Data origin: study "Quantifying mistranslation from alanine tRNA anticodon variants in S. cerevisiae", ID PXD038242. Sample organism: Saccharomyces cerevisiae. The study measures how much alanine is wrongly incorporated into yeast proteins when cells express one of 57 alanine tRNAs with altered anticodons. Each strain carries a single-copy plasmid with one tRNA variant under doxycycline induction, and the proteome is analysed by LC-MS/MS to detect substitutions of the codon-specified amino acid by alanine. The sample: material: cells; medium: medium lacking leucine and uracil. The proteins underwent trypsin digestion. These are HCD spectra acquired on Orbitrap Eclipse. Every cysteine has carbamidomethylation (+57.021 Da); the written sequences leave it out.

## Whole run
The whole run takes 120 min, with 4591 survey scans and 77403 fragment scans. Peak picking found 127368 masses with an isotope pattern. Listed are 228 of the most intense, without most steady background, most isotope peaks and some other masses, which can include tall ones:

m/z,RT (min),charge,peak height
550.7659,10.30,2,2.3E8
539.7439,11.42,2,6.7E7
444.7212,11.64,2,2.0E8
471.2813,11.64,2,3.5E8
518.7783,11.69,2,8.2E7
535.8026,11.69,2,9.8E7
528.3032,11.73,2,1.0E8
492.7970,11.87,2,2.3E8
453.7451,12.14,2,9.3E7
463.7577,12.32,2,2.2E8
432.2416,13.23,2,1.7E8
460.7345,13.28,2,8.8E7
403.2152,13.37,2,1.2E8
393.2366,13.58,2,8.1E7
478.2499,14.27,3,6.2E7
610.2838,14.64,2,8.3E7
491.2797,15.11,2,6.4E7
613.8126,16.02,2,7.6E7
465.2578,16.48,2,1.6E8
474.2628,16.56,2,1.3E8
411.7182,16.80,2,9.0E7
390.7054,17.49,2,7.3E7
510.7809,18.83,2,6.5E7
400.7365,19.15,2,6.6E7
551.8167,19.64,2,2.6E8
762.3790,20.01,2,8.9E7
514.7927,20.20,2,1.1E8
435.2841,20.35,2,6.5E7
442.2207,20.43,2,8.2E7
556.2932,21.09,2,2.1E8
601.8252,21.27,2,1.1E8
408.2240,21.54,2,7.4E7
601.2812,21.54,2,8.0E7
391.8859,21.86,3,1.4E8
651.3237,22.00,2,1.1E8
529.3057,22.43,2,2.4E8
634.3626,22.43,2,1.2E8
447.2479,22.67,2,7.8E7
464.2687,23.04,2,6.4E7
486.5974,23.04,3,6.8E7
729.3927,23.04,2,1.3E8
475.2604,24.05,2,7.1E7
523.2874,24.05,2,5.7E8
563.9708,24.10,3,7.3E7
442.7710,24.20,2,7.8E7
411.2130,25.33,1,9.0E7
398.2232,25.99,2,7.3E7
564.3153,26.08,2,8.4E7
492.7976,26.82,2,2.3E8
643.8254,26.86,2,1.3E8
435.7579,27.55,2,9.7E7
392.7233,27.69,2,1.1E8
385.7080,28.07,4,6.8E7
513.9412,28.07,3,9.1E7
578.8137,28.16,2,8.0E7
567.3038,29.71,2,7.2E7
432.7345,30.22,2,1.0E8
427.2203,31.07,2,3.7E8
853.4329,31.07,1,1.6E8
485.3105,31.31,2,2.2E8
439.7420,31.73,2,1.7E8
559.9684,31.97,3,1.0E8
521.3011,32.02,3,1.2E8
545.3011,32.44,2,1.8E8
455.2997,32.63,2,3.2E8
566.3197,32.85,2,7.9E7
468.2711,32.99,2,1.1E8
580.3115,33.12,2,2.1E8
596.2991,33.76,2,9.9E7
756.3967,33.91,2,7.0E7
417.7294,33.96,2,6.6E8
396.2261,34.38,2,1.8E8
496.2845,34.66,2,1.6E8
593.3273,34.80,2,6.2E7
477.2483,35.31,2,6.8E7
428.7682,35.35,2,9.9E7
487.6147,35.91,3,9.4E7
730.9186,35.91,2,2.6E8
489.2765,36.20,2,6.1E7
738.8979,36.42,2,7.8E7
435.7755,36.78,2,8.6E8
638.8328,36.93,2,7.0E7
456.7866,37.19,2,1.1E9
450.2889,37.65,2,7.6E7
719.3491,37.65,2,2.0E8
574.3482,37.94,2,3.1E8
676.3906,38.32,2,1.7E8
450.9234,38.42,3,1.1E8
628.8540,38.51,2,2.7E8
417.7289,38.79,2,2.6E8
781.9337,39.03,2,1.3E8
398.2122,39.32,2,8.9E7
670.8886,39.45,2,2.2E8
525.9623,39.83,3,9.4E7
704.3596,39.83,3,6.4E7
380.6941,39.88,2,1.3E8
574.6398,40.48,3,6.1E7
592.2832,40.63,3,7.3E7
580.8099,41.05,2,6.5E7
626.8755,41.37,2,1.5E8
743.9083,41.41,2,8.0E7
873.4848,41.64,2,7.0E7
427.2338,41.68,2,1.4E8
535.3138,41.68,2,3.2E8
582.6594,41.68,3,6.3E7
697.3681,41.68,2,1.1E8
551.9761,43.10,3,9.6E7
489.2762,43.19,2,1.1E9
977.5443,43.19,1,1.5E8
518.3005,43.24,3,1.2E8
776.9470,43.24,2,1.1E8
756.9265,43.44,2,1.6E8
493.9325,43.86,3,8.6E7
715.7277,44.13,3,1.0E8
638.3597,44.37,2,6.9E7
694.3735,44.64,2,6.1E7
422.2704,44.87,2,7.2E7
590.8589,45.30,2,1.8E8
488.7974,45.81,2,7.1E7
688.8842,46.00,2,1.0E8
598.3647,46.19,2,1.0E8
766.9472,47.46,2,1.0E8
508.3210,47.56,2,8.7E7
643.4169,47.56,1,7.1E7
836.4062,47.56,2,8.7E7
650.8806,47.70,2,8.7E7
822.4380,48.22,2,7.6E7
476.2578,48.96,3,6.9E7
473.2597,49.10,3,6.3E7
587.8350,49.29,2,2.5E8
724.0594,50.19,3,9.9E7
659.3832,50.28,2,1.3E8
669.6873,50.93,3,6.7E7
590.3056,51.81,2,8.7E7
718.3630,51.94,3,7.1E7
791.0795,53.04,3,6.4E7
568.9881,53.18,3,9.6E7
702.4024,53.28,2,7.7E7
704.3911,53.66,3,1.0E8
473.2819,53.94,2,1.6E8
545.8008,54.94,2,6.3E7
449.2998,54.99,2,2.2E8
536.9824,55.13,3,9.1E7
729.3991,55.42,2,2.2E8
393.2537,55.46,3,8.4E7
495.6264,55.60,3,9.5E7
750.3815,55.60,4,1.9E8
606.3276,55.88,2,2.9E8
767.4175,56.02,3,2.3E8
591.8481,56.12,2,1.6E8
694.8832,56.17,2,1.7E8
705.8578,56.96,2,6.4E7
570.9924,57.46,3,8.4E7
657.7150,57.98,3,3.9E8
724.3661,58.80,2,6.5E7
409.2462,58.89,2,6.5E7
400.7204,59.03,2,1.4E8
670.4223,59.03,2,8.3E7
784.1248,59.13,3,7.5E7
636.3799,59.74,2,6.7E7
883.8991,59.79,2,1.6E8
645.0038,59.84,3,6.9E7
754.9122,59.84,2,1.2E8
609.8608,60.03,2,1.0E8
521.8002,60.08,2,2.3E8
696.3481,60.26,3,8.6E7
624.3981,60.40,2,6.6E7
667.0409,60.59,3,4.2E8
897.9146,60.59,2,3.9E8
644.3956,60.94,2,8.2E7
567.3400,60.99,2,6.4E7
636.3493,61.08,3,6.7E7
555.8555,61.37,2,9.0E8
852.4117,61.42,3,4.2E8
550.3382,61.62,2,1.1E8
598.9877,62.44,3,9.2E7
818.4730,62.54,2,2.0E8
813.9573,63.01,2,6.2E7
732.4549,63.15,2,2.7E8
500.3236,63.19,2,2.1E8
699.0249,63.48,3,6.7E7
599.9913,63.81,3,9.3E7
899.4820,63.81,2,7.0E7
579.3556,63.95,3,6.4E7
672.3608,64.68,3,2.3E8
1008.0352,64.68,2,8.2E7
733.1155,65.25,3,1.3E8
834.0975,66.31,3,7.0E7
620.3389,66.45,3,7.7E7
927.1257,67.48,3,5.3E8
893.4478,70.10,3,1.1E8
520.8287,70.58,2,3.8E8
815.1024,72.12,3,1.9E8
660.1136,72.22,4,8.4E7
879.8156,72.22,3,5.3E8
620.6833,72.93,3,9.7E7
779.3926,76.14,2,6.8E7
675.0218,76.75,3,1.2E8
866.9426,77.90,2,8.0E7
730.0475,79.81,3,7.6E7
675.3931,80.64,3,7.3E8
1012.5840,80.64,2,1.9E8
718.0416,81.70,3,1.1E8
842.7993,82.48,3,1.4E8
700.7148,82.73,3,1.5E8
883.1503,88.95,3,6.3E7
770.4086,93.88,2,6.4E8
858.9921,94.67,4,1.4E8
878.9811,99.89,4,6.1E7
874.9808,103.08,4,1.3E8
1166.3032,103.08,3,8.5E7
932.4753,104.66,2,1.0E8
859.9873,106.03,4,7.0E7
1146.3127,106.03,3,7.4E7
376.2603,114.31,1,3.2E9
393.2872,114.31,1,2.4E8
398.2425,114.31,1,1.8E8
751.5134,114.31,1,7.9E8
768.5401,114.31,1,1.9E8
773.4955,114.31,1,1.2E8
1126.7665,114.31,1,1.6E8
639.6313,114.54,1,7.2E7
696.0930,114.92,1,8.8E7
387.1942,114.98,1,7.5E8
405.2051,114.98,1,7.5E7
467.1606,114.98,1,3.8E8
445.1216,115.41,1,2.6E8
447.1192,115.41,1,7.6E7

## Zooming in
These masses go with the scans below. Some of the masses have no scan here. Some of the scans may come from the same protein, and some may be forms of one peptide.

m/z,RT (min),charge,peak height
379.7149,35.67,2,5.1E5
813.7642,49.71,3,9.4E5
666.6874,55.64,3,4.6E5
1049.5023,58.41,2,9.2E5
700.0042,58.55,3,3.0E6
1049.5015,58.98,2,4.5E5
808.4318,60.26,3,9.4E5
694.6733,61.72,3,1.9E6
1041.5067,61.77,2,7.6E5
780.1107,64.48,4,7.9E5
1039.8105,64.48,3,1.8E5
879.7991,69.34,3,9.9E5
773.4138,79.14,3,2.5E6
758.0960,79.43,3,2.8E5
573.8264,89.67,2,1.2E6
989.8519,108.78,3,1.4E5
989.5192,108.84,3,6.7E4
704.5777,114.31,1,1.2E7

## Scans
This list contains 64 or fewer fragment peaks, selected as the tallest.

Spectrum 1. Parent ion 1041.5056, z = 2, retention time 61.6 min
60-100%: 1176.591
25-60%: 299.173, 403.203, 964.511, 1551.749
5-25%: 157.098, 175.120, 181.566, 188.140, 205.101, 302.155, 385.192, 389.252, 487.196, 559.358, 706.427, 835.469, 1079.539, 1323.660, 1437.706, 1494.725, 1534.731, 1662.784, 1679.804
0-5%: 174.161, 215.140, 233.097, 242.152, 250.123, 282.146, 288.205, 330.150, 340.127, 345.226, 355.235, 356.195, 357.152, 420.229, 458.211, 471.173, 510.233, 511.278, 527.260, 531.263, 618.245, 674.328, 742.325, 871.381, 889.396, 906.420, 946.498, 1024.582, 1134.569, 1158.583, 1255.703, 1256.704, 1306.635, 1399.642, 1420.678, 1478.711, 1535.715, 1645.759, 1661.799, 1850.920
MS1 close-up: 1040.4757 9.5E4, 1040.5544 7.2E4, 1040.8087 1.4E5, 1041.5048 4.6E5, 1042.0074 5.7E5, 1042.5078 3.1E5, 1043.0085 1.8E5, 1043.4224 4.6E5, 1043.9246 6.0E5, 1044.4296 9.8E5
Likeliest peptide: TMK(ac)QGGNFPDEEFK(ac)TLR
Assignment confidence: high
From: Pentafunctional AROM polypeptide (ARO1, P08566)
Interpreted peaks: y1 at 175.120; a2 at 205.101; int(TL) at 215.140; b2 at 233.097; y2 at 288.205; int(K(ac)Q) at 299.173; int(MK(ac)) at 302.155; int(K(ac)QG) at 356.195; int(QGGN) at 357.152; b3-H2O at 385.192; y3 at 389.252; b3 at 403.203; int(PDEE) at 471.173; b4 at 531.263; y4 at 559.358; int(PDEEF) at 618.245; y5 at 706.427; b7-NH3 at 742.325; y6 at 835.469; b8-NH3 at 889.396; b8 at 906.420; y7-H2O at 946.498; y7 at 964.511; y8 at 1079.539; y9-H2O at 1158.583; y9 at 1176.591; y10-NH3 at 1306.635; y10 at 1323.660; y11-NH3 at 1420.678; y11 at 1437.706; y12 at 1494.725; y13-NH3 at 1534.731; y13 at 1551.749; y14-H2O at 1661.799; y14-NH3 at 1662.784; y14 at 1679.804

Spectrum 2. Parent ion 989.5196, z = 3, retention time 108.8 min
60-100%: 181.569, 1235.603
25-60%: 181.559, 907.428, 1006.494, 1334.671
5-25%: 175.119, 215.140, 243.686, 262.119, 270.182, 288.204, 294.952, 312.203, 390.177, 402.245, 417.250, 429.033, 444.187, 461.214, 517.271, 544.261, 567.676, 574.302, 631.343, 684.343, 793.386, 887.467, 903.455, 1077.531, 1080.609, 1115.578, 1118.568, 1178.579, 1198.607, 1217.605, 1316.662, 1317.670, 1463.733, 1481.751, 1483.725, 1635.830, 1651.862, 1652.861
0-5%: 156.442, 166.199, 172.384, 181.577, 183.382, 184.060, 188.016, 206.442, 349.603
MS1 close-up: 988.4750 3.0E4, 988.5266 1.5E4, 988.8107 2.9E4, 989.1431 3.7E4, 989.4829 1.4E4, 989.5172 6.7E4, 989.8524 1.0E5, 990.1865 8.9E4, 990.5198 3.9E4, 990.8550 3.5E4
Likeliest peptide: FNQALTLDVDVVK(ac)FVGTAVNFEDNLR
Assignment confidence: very high
From: Pentafunctional AROM polypeptide (ARO1, P08566)
Interpreted peaks: y1 at 175.119; int(LT) at 215.140; b2 at 262.119; int(VK(ac)) at 270.182; y2 at 288.204; b3 at 390.177; y3 at 402.245; int(VK(ac)F) at 417.250; b4-NH3 at 444.187; b4 at 461.214; y4 at 517.271; b5 at 574.302; y6 at 793.386; b8 at 903.455; y7 at 907.428; y8 at 1006.494; y9 at 1077.531; y10 at 1178.579; b11-H2O at 1198.607; y11-H2O at 1217.605; y11 at 1235.603; y12-H2O at 1316.662; y12-H2O M+1 at 1317.670; y12 at 1334.671; y13-H2O at 1463.733; y13 at 1481.751; y14 at 1651.862; y14 M+1 at 1652.861

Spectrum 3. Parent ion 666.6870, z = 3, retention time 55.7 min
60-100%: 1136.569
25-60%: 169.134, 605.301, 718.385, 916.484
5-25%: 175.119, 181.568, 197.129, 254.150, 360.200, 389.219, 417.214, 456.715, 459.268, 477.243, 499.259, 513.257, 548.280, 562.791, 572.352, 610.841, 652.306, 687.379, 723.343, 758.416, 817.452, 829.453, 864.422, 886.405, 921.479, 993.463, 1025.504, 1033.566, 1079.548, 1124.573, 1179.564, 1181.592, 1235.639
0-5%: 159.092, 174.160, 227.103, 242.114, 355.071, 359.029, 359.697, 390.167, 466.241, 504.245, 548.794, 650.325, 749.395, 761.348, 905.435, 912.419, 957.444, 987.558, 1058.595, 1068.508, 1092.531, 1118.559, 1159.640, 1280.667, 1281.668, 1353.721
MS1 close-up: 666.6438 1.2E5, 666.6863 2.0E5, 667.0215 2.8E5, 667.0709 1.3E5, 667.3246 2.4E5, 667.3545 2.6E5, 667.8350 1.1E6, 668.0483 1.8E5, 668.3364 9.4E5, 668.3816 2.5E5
Likeliest peptide: GVPEYVGHTAGLVIGAGGTSR
Assignment confidence: very high
From: Pentafunctional AROM polypeptide (ARO1, P08566)
Interpreted peaks: y1 at 175.119; b3 at 254.150; y8²⁺ at 359.697; int(PEY) at 390.167; y5 at 477.243; y6 at 548.280; y7 at 605.301; y8 at 718.385; y9 at 817.452; y19²⁺ at 921.479; y11 at 987.558; y12 at 1058.595; b11 at 1068.508; y13 at 1159.640; b12 at 1181.592; b13 at 1280.667; b13 M+1 at 1281.668; y15 at 1353.721

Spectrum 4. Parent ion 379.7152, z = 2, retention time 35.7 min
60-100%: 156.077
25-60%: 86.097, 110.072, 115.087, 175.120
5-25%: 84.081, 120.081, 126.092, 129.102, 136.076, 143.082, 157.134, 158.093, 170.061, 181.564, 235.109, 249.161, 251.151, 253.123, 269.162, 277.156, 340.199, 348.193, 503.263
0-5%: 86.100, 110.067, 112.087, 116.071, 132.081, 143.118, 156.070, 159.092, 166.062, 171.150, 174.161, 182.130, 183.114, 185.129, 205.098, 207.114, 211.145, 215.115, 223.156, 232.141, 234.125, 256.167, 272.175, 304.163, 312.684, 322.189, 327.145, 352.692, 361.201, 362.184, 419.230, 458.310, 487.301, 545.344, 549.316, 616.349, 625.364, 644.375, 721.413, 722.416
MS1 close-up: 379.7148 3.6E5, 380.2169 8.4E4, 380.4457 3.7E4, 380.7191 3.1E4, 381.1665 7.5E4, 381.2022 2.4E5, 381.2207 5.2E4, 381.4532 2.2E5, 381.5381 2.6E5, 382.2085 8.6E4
Likeliest peptide: AALYALH
Assignment confidence: high
From: Pentafunctional AROM polypeptide (ARO1, P08566)
Interpreted peaks: L/I immonium at 86.097; H immonium at 110.072; a2 at 115.087; Y immonium at 136.076; b2 at 143.082; y1 at 156.077; int(AL-CO) at 157.134; int(AL) at 185.129; int(YA-CO) at 207.114; int(YA) at 235.109; int(LY-CO) at 249.161; y2-H2O at 251.151; b3 at 256.167; y2 at 269.162; int(LY) at 277.156; y3-H2O at 322.189; y3 at 340.199; int(ALY) at 348.193; b4 at 419.230; y4 at 503.263; y5 at 616.349

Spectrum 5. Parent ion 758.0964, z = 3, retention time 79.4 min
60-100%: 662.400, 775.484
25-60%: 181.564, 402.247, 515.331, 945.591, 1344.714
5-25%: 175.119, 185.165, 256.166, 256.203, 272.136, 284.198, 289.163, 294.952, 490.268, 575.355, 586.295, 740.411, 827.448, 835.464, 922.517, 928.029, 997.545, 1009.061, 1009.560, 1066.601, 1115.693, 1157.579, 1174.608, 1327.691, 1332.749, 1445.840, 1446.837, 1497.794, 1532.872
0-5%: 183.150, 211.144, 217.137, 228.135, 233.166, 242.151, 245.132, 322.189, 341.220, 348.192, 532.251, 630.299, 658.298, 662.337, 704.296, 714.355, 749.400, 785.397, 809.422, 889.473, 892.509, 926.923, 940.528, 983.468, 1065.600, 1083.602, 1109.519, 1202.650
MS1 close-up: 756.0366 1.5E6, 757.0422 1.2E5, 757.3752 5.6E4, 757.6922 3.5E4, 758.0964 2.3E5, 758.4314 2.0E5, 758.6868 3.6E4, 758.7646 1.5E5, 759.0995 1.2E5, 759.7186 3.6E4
Likeliest peptide: AALYALHSLGCK(ac)K(ac)IFIINR
Assignment confidence: high
From: Pentafunctional AROM polypeptide (ARO1, P08566)
Interpreted peaks: y1 at 175.119; int(IN) at 228.135; b3 at 256.166; int(K(ac)I-CO) at 256.203; y2-NH3 at 272.136; int(K(ac)I) at 284.198; y2 at 289.163; int(ALH) at 322.189; int(K(ac)K(ac)) at 341.220; int(ALY) at 348.192; y3 at 402.247; b5 at 490.268; y4 at 515.331; y5 at 662.400; b7 at 740.411; b13²⁺ at 749.400; y6 at 775.484; b8 at 827.448; y13²⁺ at 835.464; b9-H2O at 922.517; b9 at 940.528; y7 at 945.591; b10 at 997.545; y16²⁺ at 1009.061; y16²⁺ M+1 at 1009.560; y17²⁺ at 1065.600; y8 at 1115.693; b11 at 1157.579; b12 at 1327.691; y10 at 1332.749; y11 at 1445.840; y11 M+1 at 1446.837; b13 at 1497.794; y12 at 1532.872

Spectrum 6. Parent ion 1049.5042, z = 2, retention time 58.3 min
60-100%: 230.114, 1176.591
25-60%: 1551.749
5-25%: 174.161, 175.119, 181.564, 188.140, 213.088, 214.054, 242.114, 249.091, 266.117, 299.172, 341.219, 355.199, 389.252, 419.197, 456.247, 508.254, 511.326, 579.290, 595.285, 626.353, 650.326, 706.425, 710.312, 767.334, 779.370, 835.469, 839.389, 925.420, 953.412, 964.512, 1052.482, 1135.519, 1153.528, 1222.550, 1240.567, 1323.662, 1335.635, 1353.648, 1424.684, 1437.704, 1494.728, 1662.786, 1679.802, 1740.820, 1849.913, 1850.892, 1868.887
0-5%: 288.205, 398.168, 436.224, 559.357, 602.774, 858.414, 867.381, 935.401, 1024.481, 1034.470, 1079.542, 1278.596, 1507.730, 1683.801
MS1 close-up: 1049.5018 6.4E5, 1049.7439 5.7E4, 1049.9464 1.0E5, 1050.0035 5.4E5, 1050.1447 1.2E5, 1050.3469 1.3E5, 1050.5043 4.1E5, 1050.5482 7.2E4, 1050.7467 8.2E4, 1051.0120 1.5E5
Against scan 1, the neutral mass is about 16.00 Da heavier. Shared peaks include scan 1's y7, y8, y9, y10, y11, y12, y13 and y14. Moved by the same mass: scan 1's b2 to 249.091, b3 to 419.197.
Likeliest peptide: TM(ox)K(ac)QGGNFPDEEFK(ac)TLR
Assignment confidence: high
From: Pentafunctional AROM polypeptide (ARO1, P08566)
Interpreted peaks: y1 at 175.119; b2 at 249.091; y2 at 288.205; b3-CH4SO at 355.199; y3 at 389.252; b3 at 419.197; y4 at 559.357; y5 at 706.425; y6 at 835.469; b8-CH4SO at 858.414; y7 at 964.512; y8 at 1079.542; y9 at 1176.591; y10 at 1323.662; y11 at 1437.704; y12 at 1494.728; y13 at 1551.749; y14-NH3 at 1662.786; y14 at 1679.802; y15 at 1849.913

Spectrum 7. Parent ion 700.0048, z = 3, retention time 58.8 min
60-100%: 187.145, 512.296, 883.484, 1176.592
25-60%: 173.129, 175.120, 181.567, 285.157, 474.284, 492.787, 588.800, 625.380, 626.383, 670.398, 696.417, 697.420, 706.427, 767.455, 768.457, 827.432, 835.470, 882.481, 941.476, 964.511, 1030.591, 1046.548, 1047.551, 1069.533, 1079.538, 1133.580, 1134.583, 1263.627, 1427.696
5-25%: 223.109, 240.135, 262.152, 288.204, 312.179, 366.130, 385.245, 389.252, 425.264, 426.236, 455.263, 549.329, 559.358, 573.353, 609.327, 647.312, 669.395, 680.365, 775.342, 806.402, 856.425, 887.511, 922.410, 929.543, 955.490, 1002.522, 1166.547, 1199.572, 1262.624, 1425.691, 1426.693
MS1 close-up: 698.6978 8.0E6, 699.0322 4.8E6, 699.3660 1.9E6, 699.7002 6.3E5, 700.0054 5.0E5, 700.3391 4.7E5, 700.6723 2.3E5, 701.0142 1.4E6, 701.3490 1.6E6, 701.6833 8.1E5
The same neutral mass as scan 6, at another charge and at about the same time. Shared peaks include that scan's y2, y3, y4, y5, y6, y7, y8 and y9.
Likeliest peptide: TM(ox)K(ac)QGGNFPDEEFK(ac)TLR
Assignment confidence: moderate
From: Pentafunctional AROM polypeptide (ARO1, P08566), if the peptide is right
Interpreted peaks: y1 at 175.120; y2 at 288.204; int(K(ac)TL) at 385.245; y3 at 389.252; y4 at 559.358; y9²⁺ at 588.800; y5 at 706.427; b7 at 775.342; y6 at 835.470; b8 at 922.410; y7 at 964.511; y8 at 1079.538; y9 at 1176.592

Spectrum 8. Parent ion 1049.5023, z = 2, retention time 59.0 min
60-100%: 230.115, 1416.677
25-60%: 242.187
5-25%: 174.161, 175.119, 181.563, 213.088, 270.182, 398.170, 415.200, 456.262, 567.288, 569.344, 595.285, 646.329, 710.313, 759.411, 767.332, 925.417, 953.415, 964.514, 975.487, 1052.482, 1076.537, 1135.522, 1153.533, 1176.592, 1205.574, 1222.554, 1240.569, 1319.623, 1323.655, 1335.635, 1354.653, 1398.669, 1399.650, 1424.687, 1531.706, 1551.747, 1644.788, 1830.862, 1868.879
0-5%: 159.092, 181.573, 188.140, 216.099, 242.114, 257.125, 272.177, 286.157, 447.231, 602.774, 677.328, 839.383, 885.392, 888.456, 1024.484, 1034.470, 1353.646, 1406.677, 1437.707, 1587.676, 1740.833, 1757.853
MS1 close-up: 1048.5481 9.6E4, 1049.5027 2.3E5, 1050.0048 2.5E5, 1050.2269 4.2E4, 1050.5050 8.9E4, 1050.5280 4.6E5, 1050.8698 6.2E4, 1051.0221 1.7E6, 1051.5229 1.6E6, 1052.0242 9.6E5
Likeliest peptide: TM(ox)K(ac)QGGNFPDEEFK(ac)TLR
Assignment confidence: very low
From: Pentafunctional AROM polypeptide (ARO1, P08566), if the peptide is right
Interpreted peaks: y1 at 175.119; y7 at 964.514; y9 at 1176.592; y10 at 1323.655; y11 at 1437.707; y13 at 1551.747

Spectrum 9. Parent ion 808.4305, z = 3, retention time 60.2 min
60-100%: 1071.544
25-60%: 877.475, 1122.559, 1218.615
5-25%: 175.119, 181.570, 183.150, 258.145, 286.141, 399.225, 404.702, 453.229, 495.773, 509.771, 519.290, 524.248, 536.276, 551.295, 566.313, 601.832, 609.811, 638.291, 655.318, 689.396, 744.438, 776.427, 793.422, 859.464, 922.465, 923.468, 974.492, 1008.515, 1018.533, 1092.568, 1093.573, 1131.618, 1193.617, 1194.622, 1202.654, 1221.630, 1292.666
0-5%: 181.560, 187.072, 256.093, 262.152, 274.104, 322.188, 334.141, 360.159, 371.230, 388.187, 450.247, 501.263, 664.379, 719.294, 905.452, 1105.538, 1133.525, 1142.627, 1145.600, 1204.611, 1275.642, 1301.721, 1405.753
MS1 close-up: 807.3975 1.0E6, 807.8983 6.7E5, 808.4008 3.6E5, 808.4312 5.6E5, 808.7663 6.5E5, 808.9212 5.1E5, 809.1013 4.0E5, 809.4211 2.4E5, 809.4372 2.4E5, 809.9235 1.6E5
Likeliest peptide: DTHK(ac)NK(ac)PLIAVNMTSK(ac)GSISR
Assignment confidence: high
From: Pentafunctional AROM polypeptide (ARO1, P08566)
Interpreted peaks: y1 at 175.119; int(SK(ac)) at 258.145; y2 at 262.152; b6²⁺ at 404.702; b7²⁺ at 453.229; b8²⁺ at 509.771; y5 at 519.290; b4 at 524.248; b9²⁺ at 566.313; b10²⁺ at 601.832; b5 at 638.291; y6 at 689.396; y7 at 776.427; y8-H2O at 859.464; y8 at 877.475; b7 at 905.452; y9 at 1008.515; b8 at 1018.533; y10-NH3 at 1105.538; y10 at 1122.559; b9 at 1131.618; b10 at 1202.654; y11-NH3 at 1204.611; y11 at 1221.630; y12-NH3 at 1275.642; y12 at 1292.666; b11 at 1301.721; y13 at 1405.753

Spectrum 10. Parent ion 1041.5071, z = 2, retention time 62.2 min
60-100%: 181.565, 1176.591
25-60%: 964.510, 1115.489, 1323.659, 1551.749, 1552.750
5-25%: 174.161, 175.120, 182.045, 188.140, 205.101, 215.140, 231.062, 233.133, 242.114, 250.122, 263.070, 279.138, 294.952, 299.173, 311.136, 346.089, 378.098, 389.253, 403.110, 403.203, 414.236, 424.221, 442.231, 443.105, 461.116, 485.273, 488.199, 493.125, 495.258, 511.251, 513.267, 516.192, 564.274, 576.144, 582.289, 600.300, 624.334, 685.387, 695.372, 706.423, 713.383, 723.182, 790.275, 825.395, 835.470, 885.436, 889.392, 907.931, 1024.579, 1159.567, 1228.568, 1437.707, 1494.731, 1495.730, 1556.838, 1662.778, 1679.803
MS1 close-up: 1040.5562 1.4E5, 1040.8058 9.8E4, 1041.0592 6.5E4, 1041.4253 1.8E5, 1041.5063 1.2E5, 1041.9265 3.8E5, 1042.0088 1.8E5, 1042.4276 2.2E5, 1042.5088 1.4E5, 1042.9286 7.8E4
Same precursor as scan 1. Recurring here: scan 1's y6, y7, y9, y10, y11, y12, y13 and y14.
Likeliest peptide: TMK(ac)QGGNFPDEEFK(ac)TLR
Assignment confidence: high
From: Pentafunctional AROM polypeptide (ARO1, P08566)
Interpreted peaks: y1 at 175.120; a2 at 205.101; y3 at 389.253; b3 at 403.203; y5 at 706.423; y6 at 835.470; b8-NH3 at 889.392; y7 at 964.510; y9-NH3 at 1159.567; y9 at 1176.591; y10 at 1323.659; y11 at 1437.707; y12 at 1494.731; y12 M+1 at 1495.730; y13 at 1551.749; y13 M+1 at 1552.750; y14-NH3 at 1662.778; y14 at 1679.803

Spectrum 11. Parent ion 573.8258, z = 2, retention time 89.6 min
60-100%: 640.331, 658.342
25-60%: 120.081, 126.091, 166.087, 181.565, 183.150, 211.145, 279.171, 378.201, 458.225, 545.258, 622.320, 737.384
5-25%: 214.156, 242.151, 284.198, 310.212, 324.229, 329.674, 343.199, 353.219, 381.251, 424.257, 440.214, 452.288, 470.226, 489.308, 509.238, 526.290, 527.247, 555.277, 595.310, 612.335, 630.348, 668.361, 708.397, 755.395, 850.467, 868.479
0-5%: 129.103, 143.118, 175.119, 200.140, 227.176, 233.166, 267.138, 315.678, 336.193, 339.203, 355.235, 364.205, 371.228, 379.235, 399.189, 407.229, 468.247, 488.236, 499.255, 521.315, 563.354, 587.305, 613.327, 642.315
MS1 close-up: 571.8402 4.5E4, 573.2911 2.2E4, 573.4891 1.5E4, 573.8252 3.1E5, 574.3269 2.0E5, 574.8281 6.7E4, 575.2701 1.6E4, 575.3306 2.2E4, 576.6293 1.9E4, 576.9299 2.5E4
Likeliest peptide: K(ac)ATDSIPIIF
Assignment confidence: high
Could also be: (ac)-KATDSIPIIF (very low)
From: Pentafunctional AROM polypeptide (ARO1, P08566)
Interpreted peaks (first sequence): F immonium at 120.081; K(ac)-NH3 immonium at 126.091; a1 at 143.118; y1 at 166.087; int(IP-CO) at 183.150; int(IP) at 211.145; a2 at 214.156; int(II) at 227.176; b2 at 242.151; y2 at 279.171; int(IPI) at 324.229; b6²⁺ at 329.674; b3 at 343.199; b7²⁺ at 378.201; b4-H2O at 440.214; b4 at 458.225; y4 at 489.308; b5-H2O at 527.247; b5 at 545.258; a6 at 630.348; b6-H2O at 640.331; b6 at 658.342; b7-H2O at 737.384; b7 at 755.395; b8-H2O at 850.467; b8 at 868.479

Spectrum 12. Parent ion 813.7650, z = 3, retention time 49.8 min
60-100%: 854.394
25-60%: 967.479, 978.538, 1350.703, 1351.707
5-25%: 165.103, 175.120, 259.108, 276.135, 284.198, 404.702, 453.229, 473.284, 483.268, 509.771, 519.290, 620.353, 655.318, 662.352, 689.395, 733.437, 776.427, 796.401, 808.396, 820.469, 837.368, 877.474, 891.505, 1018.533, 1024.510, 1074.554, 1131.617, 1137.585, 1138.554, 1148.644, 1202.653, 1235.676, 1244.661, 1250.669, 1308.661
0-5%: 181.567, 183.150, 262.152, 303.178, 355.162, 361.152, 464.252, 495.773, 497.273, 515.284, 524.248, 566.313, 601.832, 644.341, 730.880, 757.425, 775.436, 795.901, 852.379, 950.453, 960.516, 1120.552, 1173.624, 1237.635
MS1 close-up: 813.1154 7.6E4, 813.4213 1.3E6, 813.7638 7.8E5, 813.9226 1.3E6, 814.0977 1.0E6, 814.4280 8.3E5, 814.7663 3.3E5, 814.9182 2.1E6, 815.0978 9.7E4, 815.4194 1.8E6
Against scan 9, this peptide measures about 16.00 Da heavier. Recurring here: scan 9's b10, b10²⁺, y1, y2, y5, y6, y7 and y8. Shifted by that mass: that scan's y9 to 1024.510, y10 to 1138.554, y12 to 1308.661.
Likeliest peptide: DTHK(ac)NK(ac)PLIAVNM(ox)TSK(ac)GSISR
Assignment confidence: moderate
From: Pentafunctional AROM polypeptide (ARO1, P08566), if the peptide is right
Interpreted peaks: y1 at 175.120; y2 at 262.152; int(IAV) at 284.198; int(VNM(ox)) at 361.152; b6²⁺ at 404.702; b7²⁺ at 453.229; b8²⁺ at 509.771; y5 at 519.290; b4 at 524.248; b9²⁺ at 566.313; b10²⁺ at 601.832; y6 at 689.395; y7 at 776.427; b6 at 808.396; y8 at 877.474; y9-CH4SO at 960.516; b8 at 1018.533; y9 at 1024.510; y10-CH4SO at 1074.554; y10-H2O at 1120.552; b9 at 1131.617; y10 at 1138.554; y11-CH4SO at 1173.624; b10 at 1202.653; y12-CH4SO at 1244.661; y12 at 1308.661

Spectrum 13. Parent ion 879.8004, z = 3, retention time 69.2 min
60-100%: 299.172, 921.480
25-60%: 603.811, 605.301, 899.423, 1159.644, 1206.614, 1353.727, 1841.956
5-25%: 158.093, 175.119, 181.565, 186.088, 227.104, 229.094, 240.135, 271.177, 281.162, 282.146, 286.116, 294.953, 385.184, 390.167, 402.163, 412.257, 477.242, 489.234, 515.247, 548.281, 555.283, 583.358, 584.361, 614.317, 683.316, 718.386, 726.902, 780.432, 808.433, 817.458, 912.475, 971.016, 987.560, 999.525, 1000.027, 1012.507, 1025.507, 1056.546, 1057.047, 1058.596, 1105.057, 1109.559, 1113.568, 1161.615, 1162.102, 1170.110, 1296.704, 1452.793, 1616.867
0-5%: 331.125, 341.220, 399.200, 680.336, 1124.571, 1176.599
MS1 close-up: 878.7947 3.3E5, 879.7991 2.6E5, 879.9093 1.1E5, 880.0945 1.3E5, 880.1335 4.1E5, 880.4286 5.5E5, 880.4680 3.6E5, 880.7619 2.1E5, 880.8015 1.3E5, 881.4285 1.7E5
Relative to scan 3, the neutral mass is about 639.34 Da heavier. The peaks in common include that scan's y7, y8, y9, y11, y12, y13, y15 and y19²⁺.
Likeliest peptide: NALINNGVPEYVGHTAGLVIGAGGTSR
Assignment confidence: very high
From: Pentafunctional AROM polypeptide (ARO1, P08566)
Interpreted peaks: a2 at 158.093; y1 at 175.119; b2 at 186.088; int(PE) at 227.104; int(NN) at 229.094; a3 at 271.177; b3-H2O at 281.162; b3-NH3 at 282.146; int(NNG) at 286.116; b3 at 299.172; int(LIN) at 341.220; int(NNGV) at 385.184; int(PEY) at 390.167; int(INNG) at 399.200; b4 at 412.257; y5 at 477.242; int(VPEY) at 489.234; y6 at 548.281; y7 at 605.301; b7-NH3 at 680.336; int(PEYVGH) at 683.316; y8 at 718.386; y16²⁺ at 726.902; y17²⁺ at 808.433; y9 at 817.458; y19-H2O²⁺ at 912.475; y19²⁺ at 921.480; y20²⁺ at 971.016; y11 at 987.560; y21²⁺ at 999.525; y21²⁺ M+1 at 1000.027; y22²⁺ at 1056.546; y22²⁺ M+1 at 1057.047; y12 at 1058.596; y23-NH3²⁺ at 1105.057; y23²⁺ at 1113.568; y13 at 1159.644; y24²⁺ at 1170.110; y14 at 1296.704; y15 at 1353.727; y16 at 1452.793; y19 at 1841.956

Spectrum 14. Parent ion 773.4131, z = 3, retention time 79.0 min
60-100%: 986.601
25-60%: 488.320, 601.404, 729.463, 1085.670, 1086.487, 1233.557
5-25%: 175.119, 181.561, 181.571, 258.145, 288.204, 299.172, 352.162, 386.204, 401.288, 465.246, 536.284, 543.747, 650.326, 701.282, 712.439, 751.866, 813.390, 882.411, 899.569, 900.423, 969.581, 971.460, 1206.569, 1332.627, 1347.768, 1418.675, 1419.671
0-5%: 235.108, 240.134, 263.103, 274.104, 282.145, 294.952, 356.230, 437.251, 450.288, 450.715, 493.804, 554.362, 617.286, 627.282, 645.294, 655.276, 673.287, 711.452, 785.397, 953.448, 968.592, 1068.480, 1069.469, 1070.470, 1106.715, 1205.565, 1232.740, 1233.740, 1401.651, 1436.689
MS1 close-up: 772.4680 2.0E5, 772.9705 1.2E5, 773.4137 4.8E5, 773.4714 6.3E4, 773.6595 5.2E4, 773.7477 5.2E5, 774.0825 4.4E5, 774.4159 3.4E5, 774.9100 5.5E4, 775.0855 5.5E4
Likeliest peptide: VDHLANYSADFVSK(ac)QLSILR
Assignment confidence: very high
From: Pentafunctional AROM polypeptide (ARO1, P08566)
Interpreted peaks: y1 at 175.119; int(DF-CO) at 235.108; int(SK(ac)-H2O) at 240.134; int(SK(ac)) at 258.145; int(DF) at 263.103; int(SAD) at 274.104; y2 at 288.204; int(K(ac)Q) at 299.172; b3 at 352.162; y6-H2O²⁺ at 356.230; int(SK(ac)Q) at 386.204; y3 at 401.288; a4 at 437.251; y7²⁺ at 450.288; b8²⁺ at 450.715; b4 at 465.246; y4 at 488.320; y8²⁺ at 493.804; b5 at 536.284; b10²⁺ at 543.747; y5 at 601.404; b11²⁺ at 617.286; b6 at 650.326; y6-H2O at 711.452; y6-NH3 at 712.439; y6 at 729.463; a7 at 785.397; b7 at 813.390; b8-H2O at 882.411; y7 at 899.569; b8 at 900.423; b9-H2O at 953.448; y8-H2O at 968.592; y8-NH3 at 969.581; b9 at 971.460; y8 at 986.601; b10-H2O at 1068.480; b10-NH3 at 1069.469; b10-NH3 M+1 at 1070.470; y9 at 1085.670; b10 at 1086.487; a11 at 1205.565; a11 M+1 at 1206.569; y10 at 1232.740; b11 at 1233.557; y10 M+1 at 1233.740; b12 at 1332.627; y11 at 1347.768; b13-H2O at 1401.651

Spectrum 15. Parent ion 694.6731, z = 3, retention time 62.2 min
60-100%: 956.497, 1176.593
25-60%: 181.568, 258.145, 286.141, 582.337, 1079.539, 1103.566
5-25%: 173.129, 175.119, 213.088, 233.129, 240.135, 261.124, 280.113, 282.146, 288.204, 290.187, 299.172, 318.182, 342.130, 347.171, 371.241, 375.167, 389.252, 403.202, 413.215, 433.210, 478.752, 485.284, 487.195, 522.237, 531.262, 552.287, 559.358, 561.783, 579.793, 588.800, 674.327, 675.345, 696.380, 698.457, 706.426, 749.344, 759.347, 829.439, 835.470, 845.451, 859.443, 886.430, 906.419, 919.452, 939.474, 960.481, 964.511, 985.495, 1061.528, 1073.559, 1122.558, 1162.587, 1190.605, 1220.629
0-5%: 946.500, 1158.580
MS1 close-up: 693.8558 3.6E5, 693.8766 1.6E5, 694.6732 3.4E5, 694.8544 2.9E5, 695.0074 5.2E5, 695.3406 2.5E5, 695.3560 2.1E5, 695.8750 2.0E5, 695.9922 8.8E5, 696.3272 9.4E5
The same neutral mass as scan 1, in a different charge state. The peaks in common include scan 1's y2, y3, y4, y5, y6, y7, y8 and y9.
Likeliest peptide: TMK(ac)QGGNFPDEEFK(ac)TLR
Assignment confidence: high
From: Pentafunctional AROM polypeptide (ARO1, P08566)
Interpreted peaks: y1 at 175.119; y2 at 288.204; int(PDE) at 342.130; y3-H2O at 371.241; y3 at 389.252; b3 at 403.202; int(K(ac)QGG) at 413.215; b4 at 531.262; y4 at 559.358; y9-H2O²⁺ at 579.793; y9²⁺ at 588.800; y5 at 706.426; b7 at 759.347; y6 at 835.470; b8 at 906.419; y7-H2O at 946.500; y7 at 964.511; y8-H2O at 1061.528; y8 at 1079.539; y9-H2O at 1158.580; y9 at 1176.593

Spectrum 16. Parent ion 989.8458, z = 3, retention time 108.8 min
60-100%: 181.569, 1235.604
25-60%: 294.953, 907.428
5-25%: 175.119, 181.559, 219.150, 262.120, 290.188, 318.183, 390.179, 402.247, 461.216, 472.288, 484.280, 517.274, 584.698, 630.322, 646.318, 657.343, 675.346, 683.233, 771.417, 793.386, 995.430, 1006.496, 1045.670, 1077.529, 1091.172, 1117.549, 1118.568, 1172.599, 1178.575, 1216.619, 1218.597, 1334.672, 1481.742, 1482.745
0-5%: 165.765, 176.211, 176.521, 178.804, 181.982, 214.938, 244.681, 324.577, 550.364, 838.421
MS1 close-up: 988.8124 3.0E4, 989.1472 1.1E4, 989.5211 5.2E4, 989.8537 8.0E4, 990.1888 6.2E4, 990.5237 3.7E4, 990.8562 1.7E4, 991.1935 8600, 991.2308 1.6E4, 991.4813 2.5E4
Likeliest peptide: FNQALTLDVDVVK(ac)FVGTAVNFEDNLR at M+1
Assignment confidence: high
From: Pentafunctional AROM polypeptide (ARO1, P08566)
Interpreted peaks: y1 at 175.119; b2 at 262.120; int(K(ac)F-CO) at 290.188; int(K(ac)F) at 318.183; b3 at 390.179; y3 at 402.247; b4 at 461.216; int(DVVK(ac)) at 484.280; y4 at 517.274; y5 at 646.318; b6-H2O at 657.343; b6 at 675.346; y6 at 793.386; y7 at 907.428; y8 at 1006.496; y9 at 1077.529; b10 at 1117.549; y10 at 1178.575; b11 at 1216.619; y11 at 1235.604; y12 at 1334.672; y13 at 1481.742; y13 M+1 at 1482.745

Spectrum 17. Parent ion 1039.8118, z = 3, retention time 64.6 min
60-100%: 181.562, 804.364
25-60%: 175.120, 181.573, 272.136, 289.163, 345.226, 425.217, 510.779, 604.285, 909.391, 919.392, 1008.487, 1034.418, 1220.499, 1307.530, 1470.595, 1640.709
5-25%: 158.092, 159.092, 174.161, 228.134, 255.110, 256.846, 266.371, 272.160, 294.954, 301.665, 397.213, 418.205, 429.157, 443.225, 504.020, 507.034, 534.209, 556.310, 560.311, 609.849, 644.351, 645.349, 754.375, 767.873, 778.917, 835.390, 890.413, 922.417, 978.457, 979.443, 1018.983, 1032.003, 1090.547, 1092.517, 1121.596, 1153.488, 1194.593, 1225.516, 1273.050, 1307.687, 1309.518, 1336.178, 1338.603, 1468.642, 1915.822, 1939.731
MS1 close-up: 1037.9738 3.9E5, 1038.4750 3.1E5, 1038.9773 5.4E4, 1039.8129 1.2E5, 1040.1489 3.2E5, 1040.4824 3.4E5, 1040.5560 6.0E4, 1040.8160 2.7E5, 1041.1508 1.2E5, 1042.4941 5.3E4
Likeliest peptide: GNTK(ac)IIGSHHDFQGLYSWDDAEWENR
Assignment confidence: very high
From: Pentafunctional AROM polypeptide (ARO1, P08566)
Interpreted peaks: y1-NH3 at 158.092; W immonium at 159.092; y1 at 175.120; b3-H2O at 255.110; y2-NH3 at 272.136; int(TK(ac)) at 272.160; y2 at 289.163; y3 at 418.205; b4-H2O at 425.217; b4 at 443.225; b5 at 556.310; y4 at 604.285; b14²⁺ at 767.873; y6 at 804.364; y7 at 919.392; y8 at 1034.418; y9 at 1220.499; y21-NH3²⁺ at 1273.050; y10 at 1307.530; y11 at 1470.595; y13 at 1640.709; y15 at 1915.822

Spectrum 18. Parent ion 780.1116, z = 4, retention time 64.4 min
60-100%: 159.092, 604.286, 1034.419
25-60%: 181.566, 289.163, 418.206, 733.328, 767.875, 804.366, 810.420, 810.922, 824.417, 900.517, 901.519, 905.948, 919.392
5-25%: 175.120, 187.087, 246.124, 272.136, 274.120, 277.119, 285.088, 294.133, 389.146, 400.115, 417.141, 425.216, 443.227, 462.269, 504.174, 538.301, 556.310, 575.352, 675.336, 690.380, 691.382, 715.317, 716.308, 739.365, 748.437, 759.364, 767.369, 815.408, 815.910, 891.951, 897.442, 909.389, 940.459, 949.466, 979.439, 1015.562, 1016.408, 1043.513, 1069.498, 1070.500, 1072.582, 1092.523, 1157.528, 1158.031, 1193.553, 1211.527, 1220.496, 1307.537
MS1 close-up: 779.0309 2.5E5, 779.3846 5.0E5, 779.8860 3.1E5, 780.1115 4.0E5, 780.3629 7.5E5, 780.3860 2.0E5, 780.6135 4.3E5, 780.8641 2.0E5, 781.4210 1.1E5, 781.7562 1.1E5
Same neutral mass as scan 17, at another charge and at about the same time. Recurring here: scan 17's y2, y3, y4, y6, y7, y8, y9 and y10.
Likeliest peptide: GNTK(ac)IIGSHHDFQGLYSWDDAEWENR
Assignment confidence: high
Could also be: (ac)-GNTKIIGSHHDFQGLYSWDDAEWENR (very low)
From: Pentafunctional AROM polypeptide (ARO1, P08566)
Interpreted peaks (first sequence): W immonium at 159.092; y1 at 175.120; int(SW-CO) at 246.124; y2-NH3 at 272.136; int(SW) at 274.120; y2 at 289.163; y4-NH3²⁺ at 294.133; int(SWD) at 389.146; int(WDD) at 417.141; y3 at 418.206; b4-H2O at 425.216; b4 at 443.227; int(SWDD) at 504.174; b5-H2O at 538.301; b5 at 556.310; y4 at 604.286; b12²⁺ at 675.336; y5-H2O at 715.317; y5-NH3 at 716.308; y5 at 733.328; b13²⁺ at 739.365; b14-NH3²⁺ at 759.364; b14²⁺ at 767.875; y6 at 804.366; b15-H2O²⁺ at 815.408; b15-NH3²⁺ at 815.910; b15²⁺ at 824.417; b16-NH3²⁺ at 897.442; b16²⁺ at 905.948; y7 at 919.392; b17-H2O²⁺ at 940.459; b17²⁺ at 949.466; y8-H2O at 1016.408; y8 at 1034.419; b20²⁺ at 1157.528; b20²⁺ M+1 at 1158.031; y9 at 1220.496; y10 at 1307.537

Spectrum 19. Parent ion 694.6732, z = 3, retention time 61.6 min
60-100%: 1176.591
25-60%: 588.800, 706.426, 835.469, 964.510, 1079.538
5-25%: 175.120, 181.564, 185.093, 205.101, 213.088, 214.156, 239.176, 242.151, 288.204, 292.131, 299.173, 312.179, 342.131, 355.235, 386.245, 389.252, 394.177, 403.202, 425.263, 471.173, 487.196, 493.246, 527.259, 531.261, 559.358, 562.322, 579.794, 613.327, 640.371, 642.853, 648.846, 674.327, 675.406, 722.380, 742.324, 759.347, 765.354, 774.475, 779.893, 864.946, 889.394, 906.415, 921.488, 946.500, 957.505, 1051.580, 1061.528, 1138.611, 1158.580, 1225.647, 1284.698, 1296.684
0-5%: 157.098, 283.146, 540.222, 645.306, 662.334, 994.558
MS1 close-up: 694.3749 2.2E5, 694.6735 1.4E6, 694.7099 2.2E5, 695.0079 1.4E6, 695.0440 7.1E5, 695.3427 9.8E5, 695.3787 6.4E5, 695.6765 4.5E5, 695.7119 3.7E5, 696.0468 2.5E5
The same precursor as scan 15. Recurring here: that scan's y3, y4, y5, y6, y7, y8, y9 and y9²⁺.
Likeliest peptide: TMK(ac)QGGNFPDEEFK(ac)TLR
Assignment confidence: high
From: Pentafunctional AROM polypeptide (ARO1, P08566)
Interpreted peaks: y1 at 175.120; int(PD-CO) at 185.093; a2 at 205.101; int(PD) at 213.088; y2 at 288.204; int(K(ac)Q) at 299.173; int(PDE) at 342.131; y3 at 389.252; b3 at 403.202; int(PDEE) at 471.173; b4 at 531.261; y4 at 559.358; y9-H2O²⁺ at 579.794; y9²⁺ at 588.800; b6 at 645.306; y10²⁺ at 662.334; y5 at 706.426; b7-NH3 at 742.324; b7 at 759.347; y6 at 835.469; b8-NH3 at 889.394; b8 at 906.415; y7-H2O at 946.500; y7 at 964.510; y8-H2O at 1061.528; y8 at 1079.538; y9-H2O at 1158.580; y9 at 1176.591

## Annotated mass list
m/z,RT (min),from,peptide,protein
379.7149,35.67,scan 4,AALYALH,ARO1
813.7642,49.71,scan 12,DTHK(ac)NK(ac)PLIAVNM(ox)TSK(ac)GSISR (uncertain),"ARO1, if the peptide is right"
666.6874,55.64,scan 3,GVPEYVGHTAGLVIGAGGTSR,ARO1
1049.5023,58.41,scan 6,TM(ox)K(ac)QGGNFPDEEFK(ac)TLR,ARO1
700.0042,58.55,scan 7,TM(ox)K(ac)QGGNFPDEEFK(ac)TLR (uncertain),"ARO1, if the peptide is right"
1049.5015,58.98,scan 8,TM(ox)K(ac)QGGNFPDEEFK(ac)TLR (only a guess),"ARO1, if the peptide is right"
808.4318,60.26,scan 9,DTHK(ac)NK(ac)PLIAVNMTSK(ac)GSISR,ARO1
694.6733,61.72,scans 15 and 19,TMK(ac)QGGNFPDEEFK(ac)TLR,ARO1
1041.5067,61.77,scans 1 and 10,TMK(ac)QGGNFPDEEFK(ac)TLR,ARO1
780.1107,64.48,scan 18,GNTK(ac)IIGSHHDFQGLYSWDDAEWENR (site uncertain),ARO1
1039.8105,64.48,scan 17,GNTK(ac)IIGSHHDFQGLYSWDDAEWENR,ARO1
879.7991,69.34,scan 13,NALINNGVPEYVGHTAGLVIGAGGTSR,ARO1
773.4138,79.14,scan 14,VDHLANYSADFVSK(ac)QLSILR,ARO1
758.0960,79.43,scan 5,AALYALHSLGCK(ac)K(ac)IFIINR,ARO1
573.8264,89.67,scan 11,K(ac)ATDSIPIIF (site uncertain),ARO1
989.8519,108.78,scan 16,FNQALTLDVDVVK(ac)FVGTAVNFEDNLR at M+1,ARO1
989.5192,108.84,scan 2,FNQALTLDVDVVK(ac)FVGTAVNFEDNLR,ARO1
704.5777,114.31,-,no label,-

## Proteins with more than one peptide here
- Scans 1, 2, 3, 4, 5, 6, 9, 10, 11, 13, 14, 15, 16, 17, 18 and 19: 10 peptides of Pentafunctional AROM polypeptide (ARO1, P08566). These scans cover residues 1107-1136, 1140-1156, 1189-1240, 1246-1266 and 1413-1458 of its 1588 residues. Scans 7, 8 and 12 may belong here too.